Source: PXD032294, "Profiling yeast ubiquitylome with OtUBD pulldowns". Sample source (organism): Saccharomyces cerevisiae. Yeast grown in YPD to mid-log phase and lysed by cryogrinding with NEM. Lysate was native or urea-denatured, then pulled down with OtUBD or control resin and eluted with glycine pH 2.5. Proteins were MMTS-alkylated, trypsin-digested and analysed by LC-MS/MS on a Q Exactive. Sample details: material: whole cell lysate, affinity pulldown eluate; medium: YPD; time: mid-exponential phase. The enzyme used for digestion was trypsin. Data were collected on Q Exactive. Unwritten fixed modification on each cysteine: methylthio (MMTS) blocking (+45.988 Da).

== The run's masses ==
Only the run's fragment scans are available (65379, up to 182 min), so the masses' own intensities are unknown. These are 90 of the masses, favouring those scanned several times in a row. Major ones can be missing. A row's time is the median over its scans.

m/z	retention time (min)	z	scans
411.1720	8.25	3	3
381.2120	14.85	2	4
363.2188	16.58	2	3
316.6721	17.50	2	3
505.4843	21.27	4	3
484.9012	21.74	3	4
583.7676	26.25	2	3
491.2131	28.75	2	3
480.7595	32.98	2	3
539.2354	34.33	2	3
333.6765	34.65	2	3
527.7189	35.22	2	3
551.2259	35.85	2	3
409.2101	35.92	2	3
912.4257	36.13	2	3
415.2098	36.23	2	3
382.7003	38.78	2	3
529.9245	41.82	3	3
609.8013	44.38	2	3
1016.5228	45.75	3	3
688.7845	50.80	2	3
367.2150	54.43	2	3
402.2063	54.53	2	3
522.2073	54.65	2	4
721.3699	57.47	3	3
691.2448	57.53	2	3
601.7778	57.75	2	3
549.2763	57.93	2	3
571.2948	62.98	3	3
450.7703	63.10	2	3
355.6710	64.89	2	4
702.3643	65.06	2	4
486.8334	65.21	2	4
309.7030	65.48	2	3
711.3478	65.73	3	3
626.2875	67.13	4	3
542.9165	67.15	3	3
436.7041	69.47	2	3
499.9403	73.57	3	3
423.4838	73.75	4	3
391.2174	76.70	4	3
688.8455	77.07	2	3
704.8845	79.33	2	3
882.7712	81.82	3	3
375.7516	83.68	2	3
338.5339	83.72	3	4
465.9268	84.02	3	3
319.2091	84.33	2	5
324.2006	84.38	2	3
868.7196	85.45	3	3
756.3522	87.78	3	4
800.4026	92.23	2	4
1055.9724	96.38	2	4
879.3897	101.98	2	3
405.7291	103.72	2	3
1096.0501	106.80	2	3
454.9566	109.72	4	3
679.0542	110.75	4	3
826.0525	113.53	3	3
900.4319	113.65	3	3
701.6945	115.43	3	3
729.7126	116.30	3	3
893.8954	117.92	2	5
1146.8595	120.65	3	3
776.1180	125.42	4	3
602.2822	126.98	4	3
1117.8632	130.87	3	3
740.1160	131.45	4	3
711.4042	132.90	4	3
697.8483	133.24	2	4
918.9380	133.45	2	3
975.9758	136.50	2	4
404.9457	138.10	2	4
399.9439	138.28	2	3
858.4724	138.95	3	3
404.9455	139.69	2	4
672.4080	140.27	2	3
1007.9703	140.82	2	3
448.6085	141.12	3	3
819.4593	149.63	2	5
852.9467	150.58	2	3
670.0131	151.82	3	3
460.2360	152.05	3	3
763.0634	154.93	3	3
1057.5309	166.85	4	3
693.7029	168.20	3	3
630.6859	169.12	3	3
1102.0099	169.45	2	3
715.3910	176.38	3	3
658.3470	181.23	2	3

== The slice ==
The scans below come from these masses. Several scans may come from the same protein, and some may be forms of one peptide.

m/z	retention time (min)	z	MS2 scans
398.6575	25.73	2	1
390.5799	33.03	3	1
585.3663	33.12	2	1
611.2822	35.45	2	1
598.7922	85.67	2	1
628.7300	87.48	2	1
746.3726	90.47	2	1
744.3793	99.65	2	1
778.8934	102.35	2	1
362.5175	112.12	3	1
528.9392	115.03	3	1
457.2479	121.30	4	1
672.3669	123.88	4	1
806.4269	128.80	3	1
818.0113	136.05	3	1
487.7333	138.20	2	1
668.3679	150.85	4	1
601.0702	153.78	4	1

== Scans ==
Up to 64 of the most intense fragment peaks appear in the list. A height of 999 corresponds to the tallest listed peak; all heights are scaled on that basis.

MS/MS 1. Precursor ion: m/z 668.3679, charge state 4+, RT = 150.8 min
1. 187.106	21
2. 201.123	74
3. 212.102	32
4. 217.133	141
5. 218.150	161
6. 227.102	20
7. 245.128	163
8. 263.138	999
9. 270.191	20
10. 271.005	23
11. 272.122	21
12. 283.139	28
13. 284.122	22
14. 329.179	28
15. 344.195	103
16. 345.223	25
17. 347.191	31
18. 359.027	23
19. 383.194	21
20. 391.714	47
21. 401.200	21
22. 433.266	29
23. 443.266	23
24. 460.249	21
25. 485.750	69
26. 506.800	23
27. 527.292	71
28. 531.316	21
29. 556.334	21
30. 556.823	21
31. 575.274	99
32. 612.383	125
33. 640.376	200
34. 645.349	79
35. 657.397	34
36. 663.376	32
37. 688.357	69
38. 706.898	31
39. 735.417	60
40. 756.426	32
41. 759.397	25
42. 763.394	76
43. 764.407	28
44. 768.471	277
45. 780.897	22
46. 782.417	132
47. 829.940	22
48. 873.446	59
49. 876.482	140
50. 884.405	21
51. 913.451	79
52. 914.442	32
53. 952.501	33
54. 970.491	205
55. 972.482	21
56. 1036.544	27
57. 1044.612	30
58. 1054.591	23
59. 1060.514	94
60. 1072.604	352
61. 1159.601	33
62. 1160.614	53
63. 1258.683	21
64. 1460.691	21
Explained peaks:
y2 +AK: 218.150
y3 +E: 347.191
y5 +AI: 531.316
y6 +N: 645.349
y7 +H: 782.417
y7^2+: 391.714
y8 +M: 913.451
y9 +F: 1060.514
y10 +V: 1159.601
y11 +V: 1258.683
y15^2+: 829.940
b2 +LR: 270.191
b4 +EQ: 527.292
b5 +L: 640.376
b6 +K: 768.471
b7^2+ +P: 433.266
b8^2+ +F: 506.800
b9^2+ +V: 556.334
b11^2+ +VD: 663.376
b12^2+ +S: 706.898
b13^2+ +V: 756.426
y2-NH3: 201.123
y3-H2O: 329.179
y7-H2O: 764.407
y7-NH3^2+: 383.194
a5: 612.383
internal PFV: 344.195
internal VVDS: 401.200
internal PFVV: 443.266
Putative IDs:
#1 LREQLKPFVVDSVVFMHNAIEAK - 0.99

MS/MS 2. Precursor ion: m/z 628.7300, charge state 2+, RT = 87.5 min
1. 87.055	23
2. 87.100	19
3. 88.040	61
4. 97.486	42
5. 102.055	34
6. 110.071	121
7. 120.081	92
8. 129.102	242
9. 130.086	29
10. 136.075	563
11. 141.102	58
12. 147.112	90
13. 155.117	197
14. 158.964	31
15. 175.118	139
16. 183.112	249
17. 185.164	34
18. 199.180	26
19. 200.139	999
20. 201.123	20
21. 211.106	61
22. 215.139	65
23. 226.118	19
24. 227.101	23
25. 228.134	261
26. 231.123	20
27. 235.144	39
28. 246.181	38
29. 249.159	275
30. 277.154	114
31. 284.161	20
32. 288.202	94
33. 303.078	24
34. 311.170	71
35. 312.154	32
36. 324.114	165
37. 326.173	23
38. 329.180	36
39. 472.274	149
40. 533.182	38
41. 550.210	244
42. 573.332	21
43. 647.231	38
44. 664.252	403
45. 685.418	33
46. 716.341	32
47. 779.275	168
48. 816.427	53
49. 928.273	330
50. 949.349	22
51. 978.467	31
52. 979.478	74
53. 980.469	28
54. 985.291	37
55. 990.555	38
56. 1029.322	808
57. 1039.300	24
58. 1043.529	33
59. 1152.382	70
Explained peaks:
y1 +R: 175.118
y2 +C: 324.114
y4 +PE: 550.210
y5 +N: 664.252
y6 +D: 779.275
y7 +C: 928.273
y8 +T: 1029.322
b2 +NL: 228.134
b3 +T: 329.180
y4-NH3: 533.182
y5-NH3: 647.231
b2-NH3: 211.106
b3-H2O: 311.170
b3-NH3: 312.154
a1: 87.055
a2: 200.139
internal LT: 215.139
internal PE: 227.101
imm D: 88.040
imm E: 102.055
Putative IDs:
#1 NLTCDNPECR - 0.99

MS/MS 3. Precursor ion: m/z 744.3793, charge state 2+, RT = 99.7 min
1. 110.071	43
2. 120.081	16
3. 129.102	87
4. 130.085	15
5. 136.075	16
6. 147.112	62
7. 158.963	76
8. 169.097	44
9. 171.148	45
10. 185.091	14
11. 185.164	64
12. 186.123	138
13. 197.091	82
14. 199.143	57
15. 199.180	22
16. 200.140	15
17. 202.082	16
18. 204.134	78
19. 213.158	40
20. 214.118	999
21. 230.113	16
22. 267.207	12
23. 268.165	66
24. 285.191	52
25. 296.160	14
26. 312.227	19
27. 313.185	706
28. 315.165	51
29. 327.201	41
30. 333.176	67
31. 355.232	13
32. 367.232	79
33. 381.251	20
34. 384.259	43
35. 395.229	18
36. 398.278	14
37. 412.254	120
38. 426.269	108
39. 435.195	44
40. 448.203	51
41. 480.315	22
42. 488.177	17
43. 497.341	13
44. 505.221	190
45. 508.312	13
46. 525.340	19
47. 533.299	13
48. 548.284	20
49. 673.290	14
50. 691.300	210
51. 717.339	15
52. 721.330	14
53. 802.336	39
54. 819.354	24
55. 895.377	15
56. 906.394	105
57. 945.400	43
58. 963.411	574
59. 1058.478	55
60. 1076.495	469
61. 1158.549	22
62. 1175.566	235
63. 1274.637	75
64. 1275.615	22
Explained peaks:
y1 +K: 147.112
y2 +G: 204.134
y3 +E: 333.176
y4 +D: 448.203
y5 +G: 505.221
y6 +W: 691.300
y7 +Q: 819.354
y8 +S: 906.394
y9 +G: 963.411
y10 +L: 1076.495
y11 +V: 1175.566
y12 +V: 1274.637
b2 +VN: 214.118
b3 +V: 313.185
b4 +V: 412.254
b5 +L: 525.340
y1-H2O: 129.102
y1-NH3: 130.085
y3-H2O: 315.165
y6-H2O: 673.290
y7-NH3: 802.336
y9-H2O: 945.400
y10-H2O: 1058.478
y11-NH3: 1158.549
b2-NH3: 197.091
b3-NH3: 296.160
b4-NH3: 395.229
b5-NH3: 508.312
a2: 186.123
a3: 285.191
a4: 384.259
a5: 497.341
internal VV-CO: 171.148
internal VL-CO: 185.164
internal VV: 199.143
internal VL: 213.158
internal VVL: 312.227
internal NVVL: 426.269
internal WGDE: 488.177
Putative IDs:
#1 VNVVLGSQWGDEGK - 0.99

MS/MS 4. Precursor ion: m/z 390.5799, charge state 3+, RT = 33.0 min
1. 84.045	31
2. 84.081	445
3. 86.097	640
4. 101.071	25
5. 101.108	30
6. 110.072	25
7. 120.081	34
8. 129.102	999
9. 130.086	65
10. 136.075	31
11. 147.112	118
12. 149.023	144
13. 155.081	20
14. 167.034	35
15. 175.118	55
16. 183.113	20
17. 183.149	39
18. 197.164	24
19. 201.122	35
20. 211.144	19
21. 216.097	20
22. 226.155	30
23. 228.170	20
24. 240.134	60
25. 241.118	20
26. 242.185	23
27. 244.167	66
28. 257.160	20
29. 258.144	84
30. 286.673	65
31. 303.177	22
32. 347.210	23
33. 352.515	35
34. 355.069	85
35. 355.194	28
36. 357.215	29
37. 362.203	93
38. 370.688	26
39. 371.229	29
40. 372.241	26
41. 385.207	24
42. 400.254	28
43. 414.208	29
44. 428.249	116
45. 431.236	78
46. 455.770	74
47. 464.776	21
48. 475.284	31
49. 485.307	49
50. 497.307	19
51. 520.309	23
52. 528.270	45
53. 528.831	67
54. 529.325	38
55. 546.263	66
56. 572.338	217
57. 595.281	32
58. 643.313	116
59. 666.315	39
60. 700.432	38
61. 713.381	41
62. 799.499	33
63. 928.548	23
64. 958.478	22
Explained peaks:
y1 +K: 147.112
y3 +SQ: 362.203
y4 +I: 475.284
y5 +P: 572.338
y5^2+: 286.673
y6 +K: 700.432
y7 +V: 799.499
y7^2+: 400.254
y8 +E: 928.548
y8^2+: 464.776
b2 +IK: 242.185
b3 +E: 371.229
y1-H2O: 129.102
y1-NH3: 130.086
y2-H2O: 257.160
y2-NH3: 258.144
y8-H2O^2+: 455.770
y9-NH3^2+: 520.309
internal KEVK: 485.307
imm E-H2O: 84.045
imm K-NH3: 84.081
imm L/I: 86.097
imm Q: 101.071
imm K: 101.108
Putative IDs:
#1 IKEVKPISQK - 0.99

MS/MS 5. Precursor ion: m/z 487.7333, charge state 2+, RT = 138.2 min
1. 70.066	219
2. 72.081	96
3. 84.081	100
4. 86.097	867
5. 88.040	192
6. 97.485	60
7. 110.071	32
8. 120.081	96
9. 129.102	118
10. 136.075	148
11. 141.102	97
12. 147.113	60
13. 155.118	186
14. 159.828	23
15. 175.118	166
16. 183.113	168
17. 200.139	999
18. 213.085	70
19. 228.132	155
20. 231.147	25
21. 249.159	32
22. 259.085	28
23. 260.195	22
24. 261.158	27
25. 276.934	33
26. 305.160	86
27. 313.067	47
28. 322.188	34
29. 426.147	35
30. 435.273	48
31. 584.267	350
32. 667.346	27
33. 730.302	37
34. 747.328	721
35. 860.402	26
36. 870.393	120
Explained peaks:
y1 +R: 175.118
y2 +F: 322.188
y3 +L: 435.273
y4 +C: 584.267
y5 +Y: 747.328
y6 +I: 860.402
b2 +NI: 228.132
y2-NH3: 305.160
y5-NH3: 730.302
a2: 200.139
internal LF: 261.158
internal YC: 313.067
internal IYC: 426.147
imm L/I: 86.097
imm F: 120.081
imm Y: 136.075
Putative IDs:
#1 NIYCLFR - 0.99

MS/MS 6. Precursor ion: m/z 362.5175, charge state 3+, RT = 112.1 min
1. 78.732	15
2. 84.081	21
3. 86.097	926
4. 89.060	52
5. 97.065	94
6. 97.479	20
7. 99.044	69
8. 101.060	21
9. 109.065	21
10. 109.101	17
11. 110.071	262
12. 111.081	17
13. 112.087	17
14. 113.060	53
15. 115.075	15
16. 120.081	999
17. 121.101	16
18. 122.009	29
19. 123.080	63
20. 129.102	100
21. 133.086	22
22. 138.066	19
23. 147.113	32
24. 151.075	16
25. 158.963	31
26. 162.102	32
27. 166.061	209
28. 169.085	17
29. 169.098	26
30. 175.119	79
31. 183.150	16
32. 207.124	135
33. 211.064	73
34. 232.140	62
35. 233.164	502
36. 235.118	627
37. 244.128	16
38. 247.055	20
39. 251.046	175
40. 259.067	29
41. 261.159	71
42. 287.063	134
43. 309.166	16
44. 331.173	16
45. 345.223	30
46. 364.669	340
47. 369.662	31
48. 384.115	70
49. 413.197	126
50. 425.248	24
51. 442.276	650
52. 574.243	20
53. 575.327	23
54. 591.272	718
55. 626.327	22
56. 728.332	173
Explained peaks:
y1 +R: 175.119
y2 +G: 232.140
y3 +L: 345.223
y4 +P: 442.276
y5 +C: 591.272
y6 +H: 728.332
y6^2+: 364.669
y7^2+ +P: 413.197
b2 +LF: 261.159
y4-NH3: 425.248
y5-NH3: 574.243
a2: 233.164
internal PH-CO: 207.124
internal PH: 235.118
internal CP: 247.055
internal HC-CO: 259.067
internal HC: 287.063
internal PHC: 384.115
imm L/I: 86.097
imm H: 110.071
imm R-NH3: 112.087
imm F: 120.081
Putative IDs:
#1 LFPHCPLGR - 0.99

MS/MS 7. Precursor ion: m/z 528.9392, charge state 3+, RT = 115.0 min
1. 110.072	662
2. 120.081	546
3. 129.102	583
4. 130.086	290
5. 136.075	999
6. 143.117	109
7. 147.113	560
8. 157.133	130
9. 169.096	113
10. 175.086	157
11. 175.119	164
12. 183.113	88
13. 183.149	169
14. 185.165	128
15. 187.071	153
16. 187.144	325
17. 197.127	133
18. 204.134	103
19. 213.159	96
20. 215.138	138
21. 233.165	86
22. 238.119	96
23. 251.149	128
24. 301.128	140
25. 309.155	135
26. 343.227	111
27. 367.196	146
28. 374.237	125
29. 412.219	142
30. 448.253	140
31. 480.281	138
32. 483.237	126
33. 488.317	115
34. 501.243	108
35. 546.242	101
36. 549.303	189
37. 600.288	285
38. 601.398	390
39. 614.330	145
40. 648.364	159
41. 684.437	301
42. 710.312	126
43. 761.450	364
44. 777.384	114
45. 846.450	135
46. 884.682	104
Explained peaks:
y1 +K: 147.113
y3 +GY: 367.196
y4 +L: 480.281
b2 +HY: 301.128
b4 +SI: 501.243
b5 +I: 614.330
b6 +Y: 777.384
y1-H2O: 129.102
y1-NH3: 130.086
b4-H2O: 483.237
imm H: 110.072
imm Y: 136.075
Putative IDs:
#1 HYSIIYNDVLGYK - 0.95

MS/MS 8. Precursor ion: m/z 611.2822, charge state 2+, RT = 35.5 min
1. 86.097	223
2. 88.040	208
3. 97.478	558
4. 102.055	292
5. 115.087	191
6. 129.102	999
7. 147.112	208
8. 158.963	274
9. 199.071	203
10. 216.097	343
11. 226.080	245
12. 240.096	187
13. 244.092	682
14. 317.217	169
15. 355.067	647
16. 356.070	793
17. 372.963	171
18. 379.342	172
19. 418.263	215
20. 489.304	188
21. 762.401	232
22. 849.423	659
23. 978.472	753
Explained peaks:
y1 +K: 147.112
y3 +GL: 317.217
y4 +T: 418.263
y5 +A: 489.304
y8 +DGT: 762.401
y9 +S: 849.423
y10 +E: 978.472
b2 +NE: 244.092
y1-H2O: 129.102
b2-H2O: 226.080
a2: 216.097
imm L/I: 86.097
imm D: 88.040
imm E: 102.055
Putative IDs:
#1 NEESDGTATGLK - 0.99

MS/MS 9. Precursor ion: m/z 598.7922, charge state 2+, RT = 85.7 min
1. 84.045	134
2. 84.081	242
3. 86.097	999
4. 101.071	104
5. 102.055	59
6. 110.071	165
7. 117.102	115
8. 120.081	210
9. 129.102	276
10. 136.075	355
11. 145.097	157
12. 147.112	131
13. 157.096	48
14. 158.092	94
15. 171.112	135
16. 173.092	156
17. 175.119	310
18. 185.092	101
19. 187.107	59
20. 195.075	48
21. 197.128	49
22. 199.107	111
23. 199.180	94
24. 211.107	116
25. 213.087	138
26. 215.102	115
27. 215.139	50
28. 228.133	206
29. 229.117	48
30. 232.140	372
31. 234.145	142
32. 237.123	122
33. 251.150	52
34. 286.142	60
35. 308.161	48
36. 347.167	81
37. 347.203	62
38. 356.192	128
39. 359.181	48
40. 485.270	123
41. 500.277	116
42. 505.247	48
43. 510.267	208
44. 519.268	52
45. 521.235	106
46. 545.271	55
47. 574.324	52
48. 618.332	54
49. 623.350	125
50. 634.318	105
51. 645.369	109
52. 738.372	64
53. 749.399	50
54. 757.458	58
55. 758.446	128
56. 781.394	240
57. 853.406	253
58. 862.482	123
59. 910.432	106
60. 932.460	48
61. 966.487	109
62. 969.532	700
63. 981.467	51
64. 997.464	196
Explained peaks:
y1 +R: 175.119
y3 +TA: 347.203
y4 +Y: 510.267
y5 +L: 623.350
y6 +D: 738.372
y7 +D: 853.406
y8 +I: 966.487
y1-NH3: 158.092
b2-H2O: 213.087
a1: 102.055
imm E-H2O: 84.045
imm L/I: 86.097
imm Y: 136.075
Putative IDs:
#1 ETIDDLYTAR - 0.99

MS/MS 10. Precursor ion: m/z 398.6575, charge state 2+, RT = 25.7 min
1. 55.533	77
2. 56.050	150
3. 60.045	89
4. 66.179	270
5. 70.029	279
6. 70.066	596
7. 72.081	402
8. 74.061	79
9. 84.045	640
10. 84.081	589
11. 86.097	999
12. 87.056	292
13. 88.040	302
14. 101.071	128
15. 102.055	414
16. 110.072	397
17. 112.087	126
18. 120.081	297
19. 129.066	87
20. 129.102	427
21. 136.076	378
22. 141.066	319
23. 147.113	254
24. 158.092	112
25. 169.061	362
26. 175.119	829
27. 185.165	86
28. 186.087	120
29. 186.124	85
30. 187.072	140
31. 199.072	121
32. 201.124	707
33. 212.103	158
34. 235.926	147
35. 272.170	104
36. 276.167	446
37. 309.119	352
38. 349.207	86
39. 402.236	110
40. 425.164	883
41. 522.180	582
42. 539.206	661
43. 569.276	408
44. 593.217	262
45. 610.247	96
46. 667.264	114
Explained peaks:
y1 +R: 175.119
y2 +T: 276.167
y3 +C: 425.164
y4 +N: 539.206
y5 +A: 610.247
y6 +G: 667.264
b2 +EG: 187.072
y1-NH3: 158.092
y4-NH3: 522.180
y5-NH3: 593.217
b2-H2O: 169.061
a1: 102.055
imm T: 74.061
imm E-H2O: 84.045
imm N: 87.056
imm R-NH3: 112.087
Putative IDs:
#1 EGANCTR - 0.99

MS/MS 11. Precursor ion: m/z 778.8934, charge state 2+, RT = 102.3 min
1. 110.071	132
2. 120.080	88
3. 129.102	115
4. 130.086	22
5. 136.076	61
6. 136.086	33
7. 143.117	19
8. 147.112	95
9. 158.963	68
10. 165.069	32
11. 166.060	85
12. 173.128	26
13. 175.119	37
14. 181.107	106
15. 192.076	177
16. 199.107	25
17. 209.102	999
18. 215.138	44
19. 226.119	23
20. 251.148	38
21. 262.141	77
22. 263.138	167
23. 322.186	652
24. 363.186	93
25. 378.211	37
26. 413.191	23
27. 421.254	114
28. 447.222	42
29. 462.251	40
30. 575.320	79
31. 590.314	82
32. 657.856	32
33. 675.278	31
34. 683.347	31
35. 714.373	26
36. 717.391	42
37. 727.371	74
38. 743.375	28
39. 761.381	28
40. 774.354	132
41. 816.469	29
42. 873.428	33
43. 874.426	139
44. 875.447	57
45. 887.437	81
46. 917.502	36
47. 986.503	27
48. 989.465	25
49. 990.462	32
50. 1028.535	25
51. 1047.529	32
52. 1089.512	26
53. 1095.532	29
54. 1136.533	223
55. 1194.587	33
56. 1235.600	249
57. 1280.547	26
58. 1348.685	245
Explained peaks:
y1 +K: 147.112
y2 +D: 262.141
y3 +T: 363.186
y4 +V: 462.251
y5 +Q: 590.314
y6 +H: 727.371
y8 +DF: 989.465
y9 +F: 1136.533
y10 +V: 1235.600
y11 +L: 1348.685
y12^2+ +H: 743.375
b2 +AH: 209.102
b3 +L: 322.186
b4 +V: 421.254
b6 +FD: 683.347
b9 +FHQ: 1095.532
y1-H2O: 129.102
y1-NH3: 130.086
a2: 181.107
internal HL: 251.148
internal FHQ: 413.191
imm H: 110.071
imm F: 120.080
Putative IDs:
#1 AHLVFDFHQVTDK - 0.99

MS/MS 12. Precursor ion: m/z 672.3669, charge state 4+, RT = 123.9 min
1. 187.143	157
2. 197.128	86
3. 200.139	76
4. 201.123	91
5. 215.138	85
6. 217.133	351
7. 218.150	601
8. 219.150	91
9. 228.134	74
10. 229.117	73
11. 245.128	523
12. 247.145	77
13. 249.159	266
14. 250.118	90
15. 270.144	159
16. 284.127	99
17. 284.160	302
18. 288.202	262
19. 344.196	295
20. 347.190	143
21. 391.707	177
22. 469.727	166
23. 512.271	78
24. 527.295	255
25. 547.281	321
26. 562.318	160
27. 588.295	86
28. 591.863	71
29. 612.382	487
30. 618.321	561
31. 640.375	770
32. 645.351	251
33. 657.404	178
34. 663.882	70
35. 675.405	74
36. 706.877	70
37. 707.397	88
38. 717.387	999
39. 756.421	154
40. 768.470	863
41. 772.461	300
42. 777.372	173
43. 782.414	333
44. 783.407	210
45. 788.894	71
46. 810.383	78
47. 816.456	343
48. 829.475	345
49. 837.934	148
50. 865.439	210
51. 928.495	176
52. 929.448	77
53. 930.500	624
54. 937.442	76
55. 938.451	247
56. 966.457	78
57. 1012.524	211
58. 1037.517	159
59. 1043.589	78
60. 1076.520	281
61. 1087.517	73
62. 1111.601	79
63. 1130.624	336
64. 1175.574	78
Against scan 1, this peptide measures about 16.00 Da heavier. Shared peaks include scan 1's b5, b6, b13^2+, y2, y3, y6, y7 and y7^2+. Moved by the same mass, divided by the ion's charge: that scan's y8 to 929.448, y9 to 1076.520, y10 to 1175.574, y15^2+ to 837.934.
Explained peaks:
y2 +AK: 218.150
y3 +E: 347.190
y6 +NAI: 645.351
y7 +H: 782.414
y7^2+: 391.707
y8 +M(ox): 929.448
y9 +F: 1076.520
y10 +V: 1175.574
y10^2+: 588.295
y15^2+: 837.934
b4: 527.295
b5 +L: 640.375
b6 +K: 768.470
b13^2+: 756.421
y2-H2O: 200.139
y2-NH3: 201.123
b17-H2O^2+: 1012.524
a5: 612.382
internal PFV: 344.196
Putative IDs:
#1 LREQLKPFVVDSVVFM(ox)HNAIEAK - 0.99

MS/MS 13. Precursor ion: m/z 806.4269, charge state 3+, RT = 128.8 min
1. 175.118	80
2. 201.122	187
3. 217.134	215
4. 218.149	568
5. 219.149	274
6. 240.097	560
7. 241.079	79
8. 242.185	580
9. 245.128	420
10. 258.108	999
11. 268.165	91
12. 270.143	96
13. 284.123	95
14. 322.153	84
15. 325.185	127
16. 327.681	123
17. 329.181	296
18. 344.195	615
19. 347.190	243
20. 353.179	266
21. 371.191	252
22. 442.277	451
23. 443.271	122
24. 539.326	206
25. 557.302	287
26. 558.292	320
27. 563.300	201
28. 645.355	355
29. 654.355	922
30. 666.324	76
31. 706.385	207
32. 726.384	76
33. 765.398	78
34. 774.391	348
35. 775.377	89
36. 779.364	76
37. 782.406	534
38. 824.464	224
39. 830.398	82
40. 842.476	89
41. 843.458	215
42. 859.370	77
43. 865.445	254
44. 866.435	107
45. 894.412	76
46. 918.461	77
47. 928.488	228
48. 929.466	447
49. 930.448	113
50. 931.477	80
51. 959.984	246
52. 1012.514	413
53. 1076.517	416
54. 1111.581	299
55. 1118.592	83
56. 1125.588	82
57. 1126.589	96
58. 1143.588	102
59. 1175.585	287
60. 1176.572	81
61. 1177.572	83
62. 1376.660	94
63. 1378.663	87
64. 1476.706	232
Compared with scan 12, the neutral mass is about 269.18 Da lighter. Recurring here: scan 12's y2, y3, y6, y7, y9 and y10. Shifted by that mass: scan 12's b4 to 258.108 (b2 here), b5 to 371.191 (b3 here).
Explained peaks:
y2 +AK: 218.149
y3 +E: 347.190
y6 +NAI: 645.355
y7 +H: 782.406
y9 +FM(ox): 1076.517
y10 +V: 1175.585
y13 +DSV: 1476.706
y17^2+: 959.984
b2 +EQ: 258.108
b3 +L: 371.191
b7: 842.476
b10 +VDS: 1143.588
y2-NH3: 201.122
y3-H2O: 329.181
y8-CH4SO: 865.445
y9-CH4SO: 1012.514
y10-CH4SO: 1111.581
b2-H2O: 240.097
b2-NH3: 241.079
b3-H2O: 353.179
b6-NH3: 726.384
b7-H2O: 824.464
b10-H2O: 1125.588
b10-NH3: 1126.589
b10-H2O^2+: 563.300
internal PF-CO: 217.134
internal LK: 242.185
internal PF: 245.128
internal PFV: 344.195
internal PFVVD: 558.292
Putative IDs:
#1 EQLKPFVVDSVVFM(ox)HNAIEAK - 0.90

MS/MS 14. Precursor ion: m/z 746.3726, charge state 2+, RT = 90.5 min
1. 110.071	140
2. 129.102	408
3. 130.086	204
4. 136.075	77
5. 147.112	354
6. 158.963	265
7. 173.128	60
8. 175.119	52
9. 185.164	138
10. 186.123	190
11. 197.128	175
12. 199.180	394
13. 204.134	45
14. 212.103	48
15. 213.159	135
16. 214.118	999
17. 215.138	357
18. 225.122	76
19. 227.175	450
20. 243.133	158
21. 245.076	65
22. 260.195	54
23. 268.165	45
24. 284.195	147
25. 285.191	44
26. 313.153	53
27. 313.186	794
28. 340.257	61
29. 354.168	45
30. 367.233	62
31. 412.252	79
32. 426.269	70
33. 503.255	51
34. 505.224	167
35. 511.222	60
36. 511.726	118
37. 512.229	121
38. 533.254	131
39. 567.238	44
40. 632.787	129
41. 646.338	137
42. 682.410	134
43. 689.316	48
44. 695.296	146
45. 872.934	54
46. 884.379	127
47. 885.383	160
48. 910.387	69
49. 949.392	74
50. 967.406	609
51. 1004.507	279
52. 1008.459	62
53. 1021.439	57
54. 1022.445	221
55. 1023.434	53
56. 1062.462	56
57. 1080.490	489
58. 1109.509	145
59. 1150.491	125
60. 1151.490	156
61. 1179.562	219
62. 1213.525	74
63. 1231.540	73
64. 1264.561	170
Relative to scan 3, this peptide measures about 3.99 Da heavier. Recurring here: that scan's b2, b3, b4, y1, y2 and y5. Moved by the same mass: scan 3's y6 to 695.296, y8 to 910.387, y9 to 967.406, y10 to 1080.490, y11 to 1179.562.
Explained peaks:
y1 +K: 147.112
y2 +G: 204.134
y5 +GDE: 505.224
y6 +W(kyn): 695.296
y8 +SQ: 910.387
y9 +G: 967.406
y10 +L: 1080.490
y11 +V: 1179.562
b2 +VN: 214.118
b3 +V: 313.186
b4 +V: 412.252
y1-H2O: 129.102
y1-NH3: 130.086
y9-H2O: 949.392
a2: 186.123
a3: 285.191
internal VL-CO: 185.164
internal VL: 213.159
internal DE: 245.076
internal NVVL: 426.269
Putative IDs:
#1 VNVVLGSQW(kyn)GDEGK - 0.90

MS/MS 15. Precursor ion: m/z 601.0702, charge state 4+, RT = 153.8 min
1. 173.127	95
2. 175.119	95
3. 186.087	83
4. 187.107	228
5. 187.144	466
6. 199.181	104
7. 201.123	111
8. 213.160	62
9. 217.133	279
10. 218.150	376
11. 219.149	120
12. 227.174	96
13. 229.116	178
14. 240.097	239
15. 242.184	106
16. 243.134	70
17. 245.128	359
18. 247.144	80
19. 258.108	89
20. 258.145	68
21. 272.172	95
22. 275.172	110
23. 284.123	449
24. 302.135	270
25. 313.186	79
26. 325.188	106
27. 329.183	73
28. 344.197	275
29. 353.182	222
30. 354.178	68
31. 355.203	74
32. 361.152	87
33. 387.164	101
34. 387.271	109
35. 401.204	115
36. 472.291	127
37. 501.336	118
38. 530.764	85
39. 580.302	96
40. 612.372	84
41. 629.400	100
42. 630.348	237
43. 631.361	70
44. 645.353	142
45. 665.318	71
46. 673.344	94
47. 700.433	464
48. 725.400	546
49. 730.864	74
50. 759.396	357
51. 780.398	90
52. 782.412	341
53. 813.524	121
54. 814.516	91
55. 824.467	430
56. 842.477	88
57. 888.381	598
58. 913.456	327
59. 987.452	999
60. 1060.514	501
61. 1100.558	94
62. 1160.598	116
Compared with scan 13, the neutral mass is about 16.01 Da lighter. The peaks in common include that scan's b2, b7, y2, y6 and y7. Moved by the same mass: scan 13's y9 to 1060.514.
Explained peaks:
y2 +AK: 218.150
y6: 645.353
y7 +H: 782.412
y8 +M: 913.456
y9 +F: 1060.514
y9^2+: 530.764
y9^3+: 354.178
y10^2+ +V: 580.302
y12^2+ +SV: 673.344
y13^2+ +D: 730.864
y14^2+ +V: 780.398
b2 +EQ: 258.108
b7: 842.477
y2-NH3: 201.123
y3-H2O: 329.183
b2-H2O: 240.097
b3-H2O: 353.182
b6-H2O: 725.400
b7-H2O: 824.467
internal VDS-H2O: 284.123
internal VDS: 302.135
internal PFV: 344.197
internal VVDS: 401.204
internal KPFV: 472.291
Putative IDs:
#1 EQLKPFVVDSVVFMHNAIEAK - 0.99

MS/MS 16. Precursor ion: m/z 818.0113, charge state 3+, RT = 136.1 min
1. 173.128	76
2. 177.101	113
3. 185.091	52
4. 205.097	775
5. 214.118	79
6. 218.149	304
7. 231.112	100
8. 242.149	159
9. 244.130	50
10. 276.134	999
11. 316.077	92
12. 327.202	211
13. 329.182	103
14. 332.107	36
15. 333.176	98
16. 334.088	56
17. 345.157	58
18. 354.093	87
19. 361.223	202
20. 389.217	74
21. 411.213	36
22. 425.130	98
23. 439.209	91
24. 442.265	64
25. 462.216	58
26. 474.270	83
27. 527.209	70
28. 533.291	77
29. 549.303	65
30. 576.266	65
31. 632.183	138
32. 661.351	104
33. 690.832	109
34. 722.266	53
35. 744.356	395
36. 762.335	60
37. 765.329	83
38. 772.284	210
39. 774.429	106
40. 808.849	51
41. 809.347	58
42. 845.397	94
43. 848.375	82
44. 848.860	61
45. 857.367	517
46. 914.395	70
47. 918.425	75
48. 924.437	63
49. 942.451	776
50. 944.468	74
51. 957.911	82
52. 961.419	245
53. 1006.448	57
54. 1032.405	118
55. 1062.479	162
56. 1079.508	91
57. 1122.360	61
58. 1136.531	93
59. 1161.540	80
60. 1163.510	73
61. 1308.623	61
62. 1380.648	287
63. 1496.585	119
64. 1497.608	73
Explained peaks:
y2 +AK: 218.149
y3 +D: 333.176
y4 +E: 462.216
y5 +N: 576.266
y7 +PA: 744.356
y8 +T: 845.397
y9 +P: 942.451
y10 +H: 1079.508
y11 +G: 1136.531
y13 +PF: 1380.648
y13^2+: 690.832
y14^2+ +C: 765.329
y15^2+ +S: 808.849
y16^2+ +P: 857.367
y17^2+ +N: 914.395
y18^2+ +S: 957.911
y19^2+ +C: 1032.405
b2 +FG: 205.097
b3 +A: 276.134
b4 +L: 389.217
y9-H2O: 924.437
y10-NH3: 1062.479
y16-NH3^2+: 848.860
b7-NH3: 722.266
a2: 177.101
a4: 361.223
internal PS: 185.091
internal GAL: 242.149
internal PSC-H2O: 316.077
internal PSC: 334.088
internal PFGH: 439.209
internal PANED: 527.209
y15^2+ iso1: 809.347
Putative IDs:
#1 FGALCSNPSCPFGHPTPANEDAK - 0.99

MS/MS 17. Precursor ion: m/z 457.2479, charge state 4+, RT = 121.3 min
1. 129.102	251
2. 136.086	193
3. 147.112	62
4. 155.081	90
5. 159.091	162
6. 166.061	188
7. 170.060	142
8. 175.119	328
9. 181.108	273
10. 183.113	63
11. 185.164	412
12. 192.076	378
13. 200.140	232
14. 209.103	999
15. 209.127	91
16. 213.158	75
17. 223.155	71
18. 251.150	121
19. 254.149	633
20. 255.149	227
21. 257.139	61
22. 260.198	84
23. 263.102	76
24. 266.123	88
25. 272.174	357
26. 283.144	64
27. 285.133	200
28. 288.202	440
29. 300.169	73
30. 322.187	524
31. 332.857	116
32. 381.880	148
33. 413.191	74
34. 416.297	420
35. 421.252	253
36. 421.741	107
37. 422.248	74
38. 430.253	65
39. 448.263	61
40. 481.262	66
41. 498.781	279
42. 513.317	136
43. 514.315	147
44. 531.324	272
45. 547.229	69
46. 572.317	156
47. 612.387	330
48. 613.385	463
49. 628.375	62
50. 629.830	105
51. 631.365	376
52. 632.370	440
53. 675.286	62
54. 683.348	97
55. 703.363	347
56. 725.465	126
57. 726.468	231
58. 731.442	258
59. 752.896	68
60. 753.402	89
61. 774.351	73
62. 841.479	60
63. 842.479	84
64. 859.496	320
Compared with scan 11, this peptide measures about 269.19 Da heavier. Shared peaks include scan 11's b2, b3, b4 and b6. Shifted by that mass: that scan's y1 to 416.297 (y3 here), y2 to 531.324 (y4 here), y3 to 632.370 (y5 here), y4 to 731.442 (y6 here), y5 to 859.496 (y7 here).
Explained peaks:
y1 +R: 175.119
y2 +L: 288.202
y3 +K: 416.297
y4 +D: 531.324
y5 +T: 632.370
y6 +V: 731.442
y7 +Q: 859.496
y7^2+: 430.253
y8^2+ +H: 498.781
y8^3+: 332.857
y9^2+ +F: 572.317
y9^3+: 381.880
y10^2+ +D: 629.830
y11^2+ +F: 703.363
y12^2+ +V: 752.896
b2 +AH: 209.103
b3 +L: 322.187
b4 +V: 421.252
b6 +FD: 683.348
y3-NH3^2+: 200.140
y4-H2O: 513.317
y7-H2O: 841.479
y7-NH3: 842.479
y7-NH3^2+: 421.741
a2: 181.108
internal LV-CO: 185.164
internal LV: 213.158
internal HL-CO: 223.155
internal HL: 251.150
internal FH-CO: 257.139
internal FD: 263.102
internal HQ: 266.123
internal FH: 285.133
internal FHQ: 413.191
internal FDFH: 547.229
y12^2+ iso1: 753.402
Putative IDs:
#1 AHLVFDFHQVTDKLR - 0.99

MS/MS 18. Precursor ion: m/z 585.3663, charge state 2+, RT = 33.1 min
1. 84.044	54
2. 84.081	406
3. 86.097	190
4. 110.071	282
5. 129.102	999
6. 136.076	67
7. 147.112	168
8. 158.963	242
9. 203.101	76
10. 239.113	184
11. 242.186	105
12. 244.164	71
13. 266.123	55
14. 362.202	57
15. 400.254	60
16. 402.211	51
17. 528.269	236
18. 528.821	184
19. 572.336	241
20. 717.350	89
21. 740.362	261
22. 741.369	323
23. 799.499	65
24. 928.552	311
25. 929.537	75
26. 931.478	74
The same neutral mass as scan 4, in a different charge state and at about the same time. Shared peaks include scan 4's b2, y1, y3, y5, y7 and y7^2+.
Explained peaks:
y1 +K: 147.112
y3 +SQ: 362.202
y5 +PI: 572.336
y7 +VK: 799.499
y7^2+: 400.254
y9^2+ +KE: 528.821
b2 +IK: 242.186
y1-H2O: 129.102
imm E-H2O: 84.044
imm K-NH3: 84.081
imm L/I: 86.097
Putative IDs:
#1 IKEVKPISQK - 0.99

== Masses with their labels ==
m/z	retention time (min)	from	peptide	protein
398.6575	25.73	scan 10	EGANCTR	NAB2
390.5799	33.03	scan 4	IKEVKPISQK	NAB2
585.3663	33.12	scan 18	IKEVKPISQK	NAB2
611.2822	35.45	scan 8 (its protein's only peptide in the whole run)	NEESDGTATGLK	YDR239C (rests on one peptide)
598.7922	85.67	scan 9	ETIDDLYTAR	GNT1
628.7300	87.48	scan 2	NLTCDNPECR	NAB2
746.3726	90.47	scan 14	VNVVLGSQW(kyn)GDEGK	ADE12
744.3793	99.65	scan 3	VNVVLGSQWGDEGK	ADE12
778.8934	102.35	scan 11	AHLVFDFHQVTDK	ADE12
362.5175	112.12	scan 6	LFPHCPLGR	NAB2
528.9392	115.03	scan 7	HYSIIYNDVLGYK	GNT1
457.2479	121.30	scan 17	AHLVFDFHQVTDKLR	ADE12
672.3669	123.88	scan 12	LREQLKPFVVDSVVFM(ox)HNAIEAK	ADE12
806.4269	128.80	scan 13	EQLKPFVVDSVVFM(ox)HNAIEAK	ADE12
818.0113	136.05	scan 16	FGALCSNPSCPFGHPTPANEDAK	NAB2
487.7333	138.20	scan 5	NIYCLFR	NAB2
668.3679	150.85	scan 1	LREQLKPFVVDSVVFMHNAIEAK	ADE12
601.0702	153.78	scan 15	EQLKPFVVDSVVFMHNAIEAK	ADE12

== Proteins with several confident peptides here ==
- Scans 1, 3, 11, 12, 13, 14, 15 and 17: 5 peptides of Adenylosuccinate synthetase (ADE12, P80210). These scans cover residues 2-15, 103-117 and 199-221 of its 433 residues.
- Scans 2, 4, 5, 6, 10, 16 and 18: 6 peptides of Nuclear polyadenylated RNA-binding protein NAB2 (NAB2, P32505). These scans cover residues 264-272, 342-364, 374-383, 392-401, 439-445 and 466-472 of its 525 residues.
- Scans 7 and 9: 2 peptides of Glucose N-acetyltransferase 1 (GNT1, Q12096). These scans cover residues 67-76 and 399-411 of its 491 residues.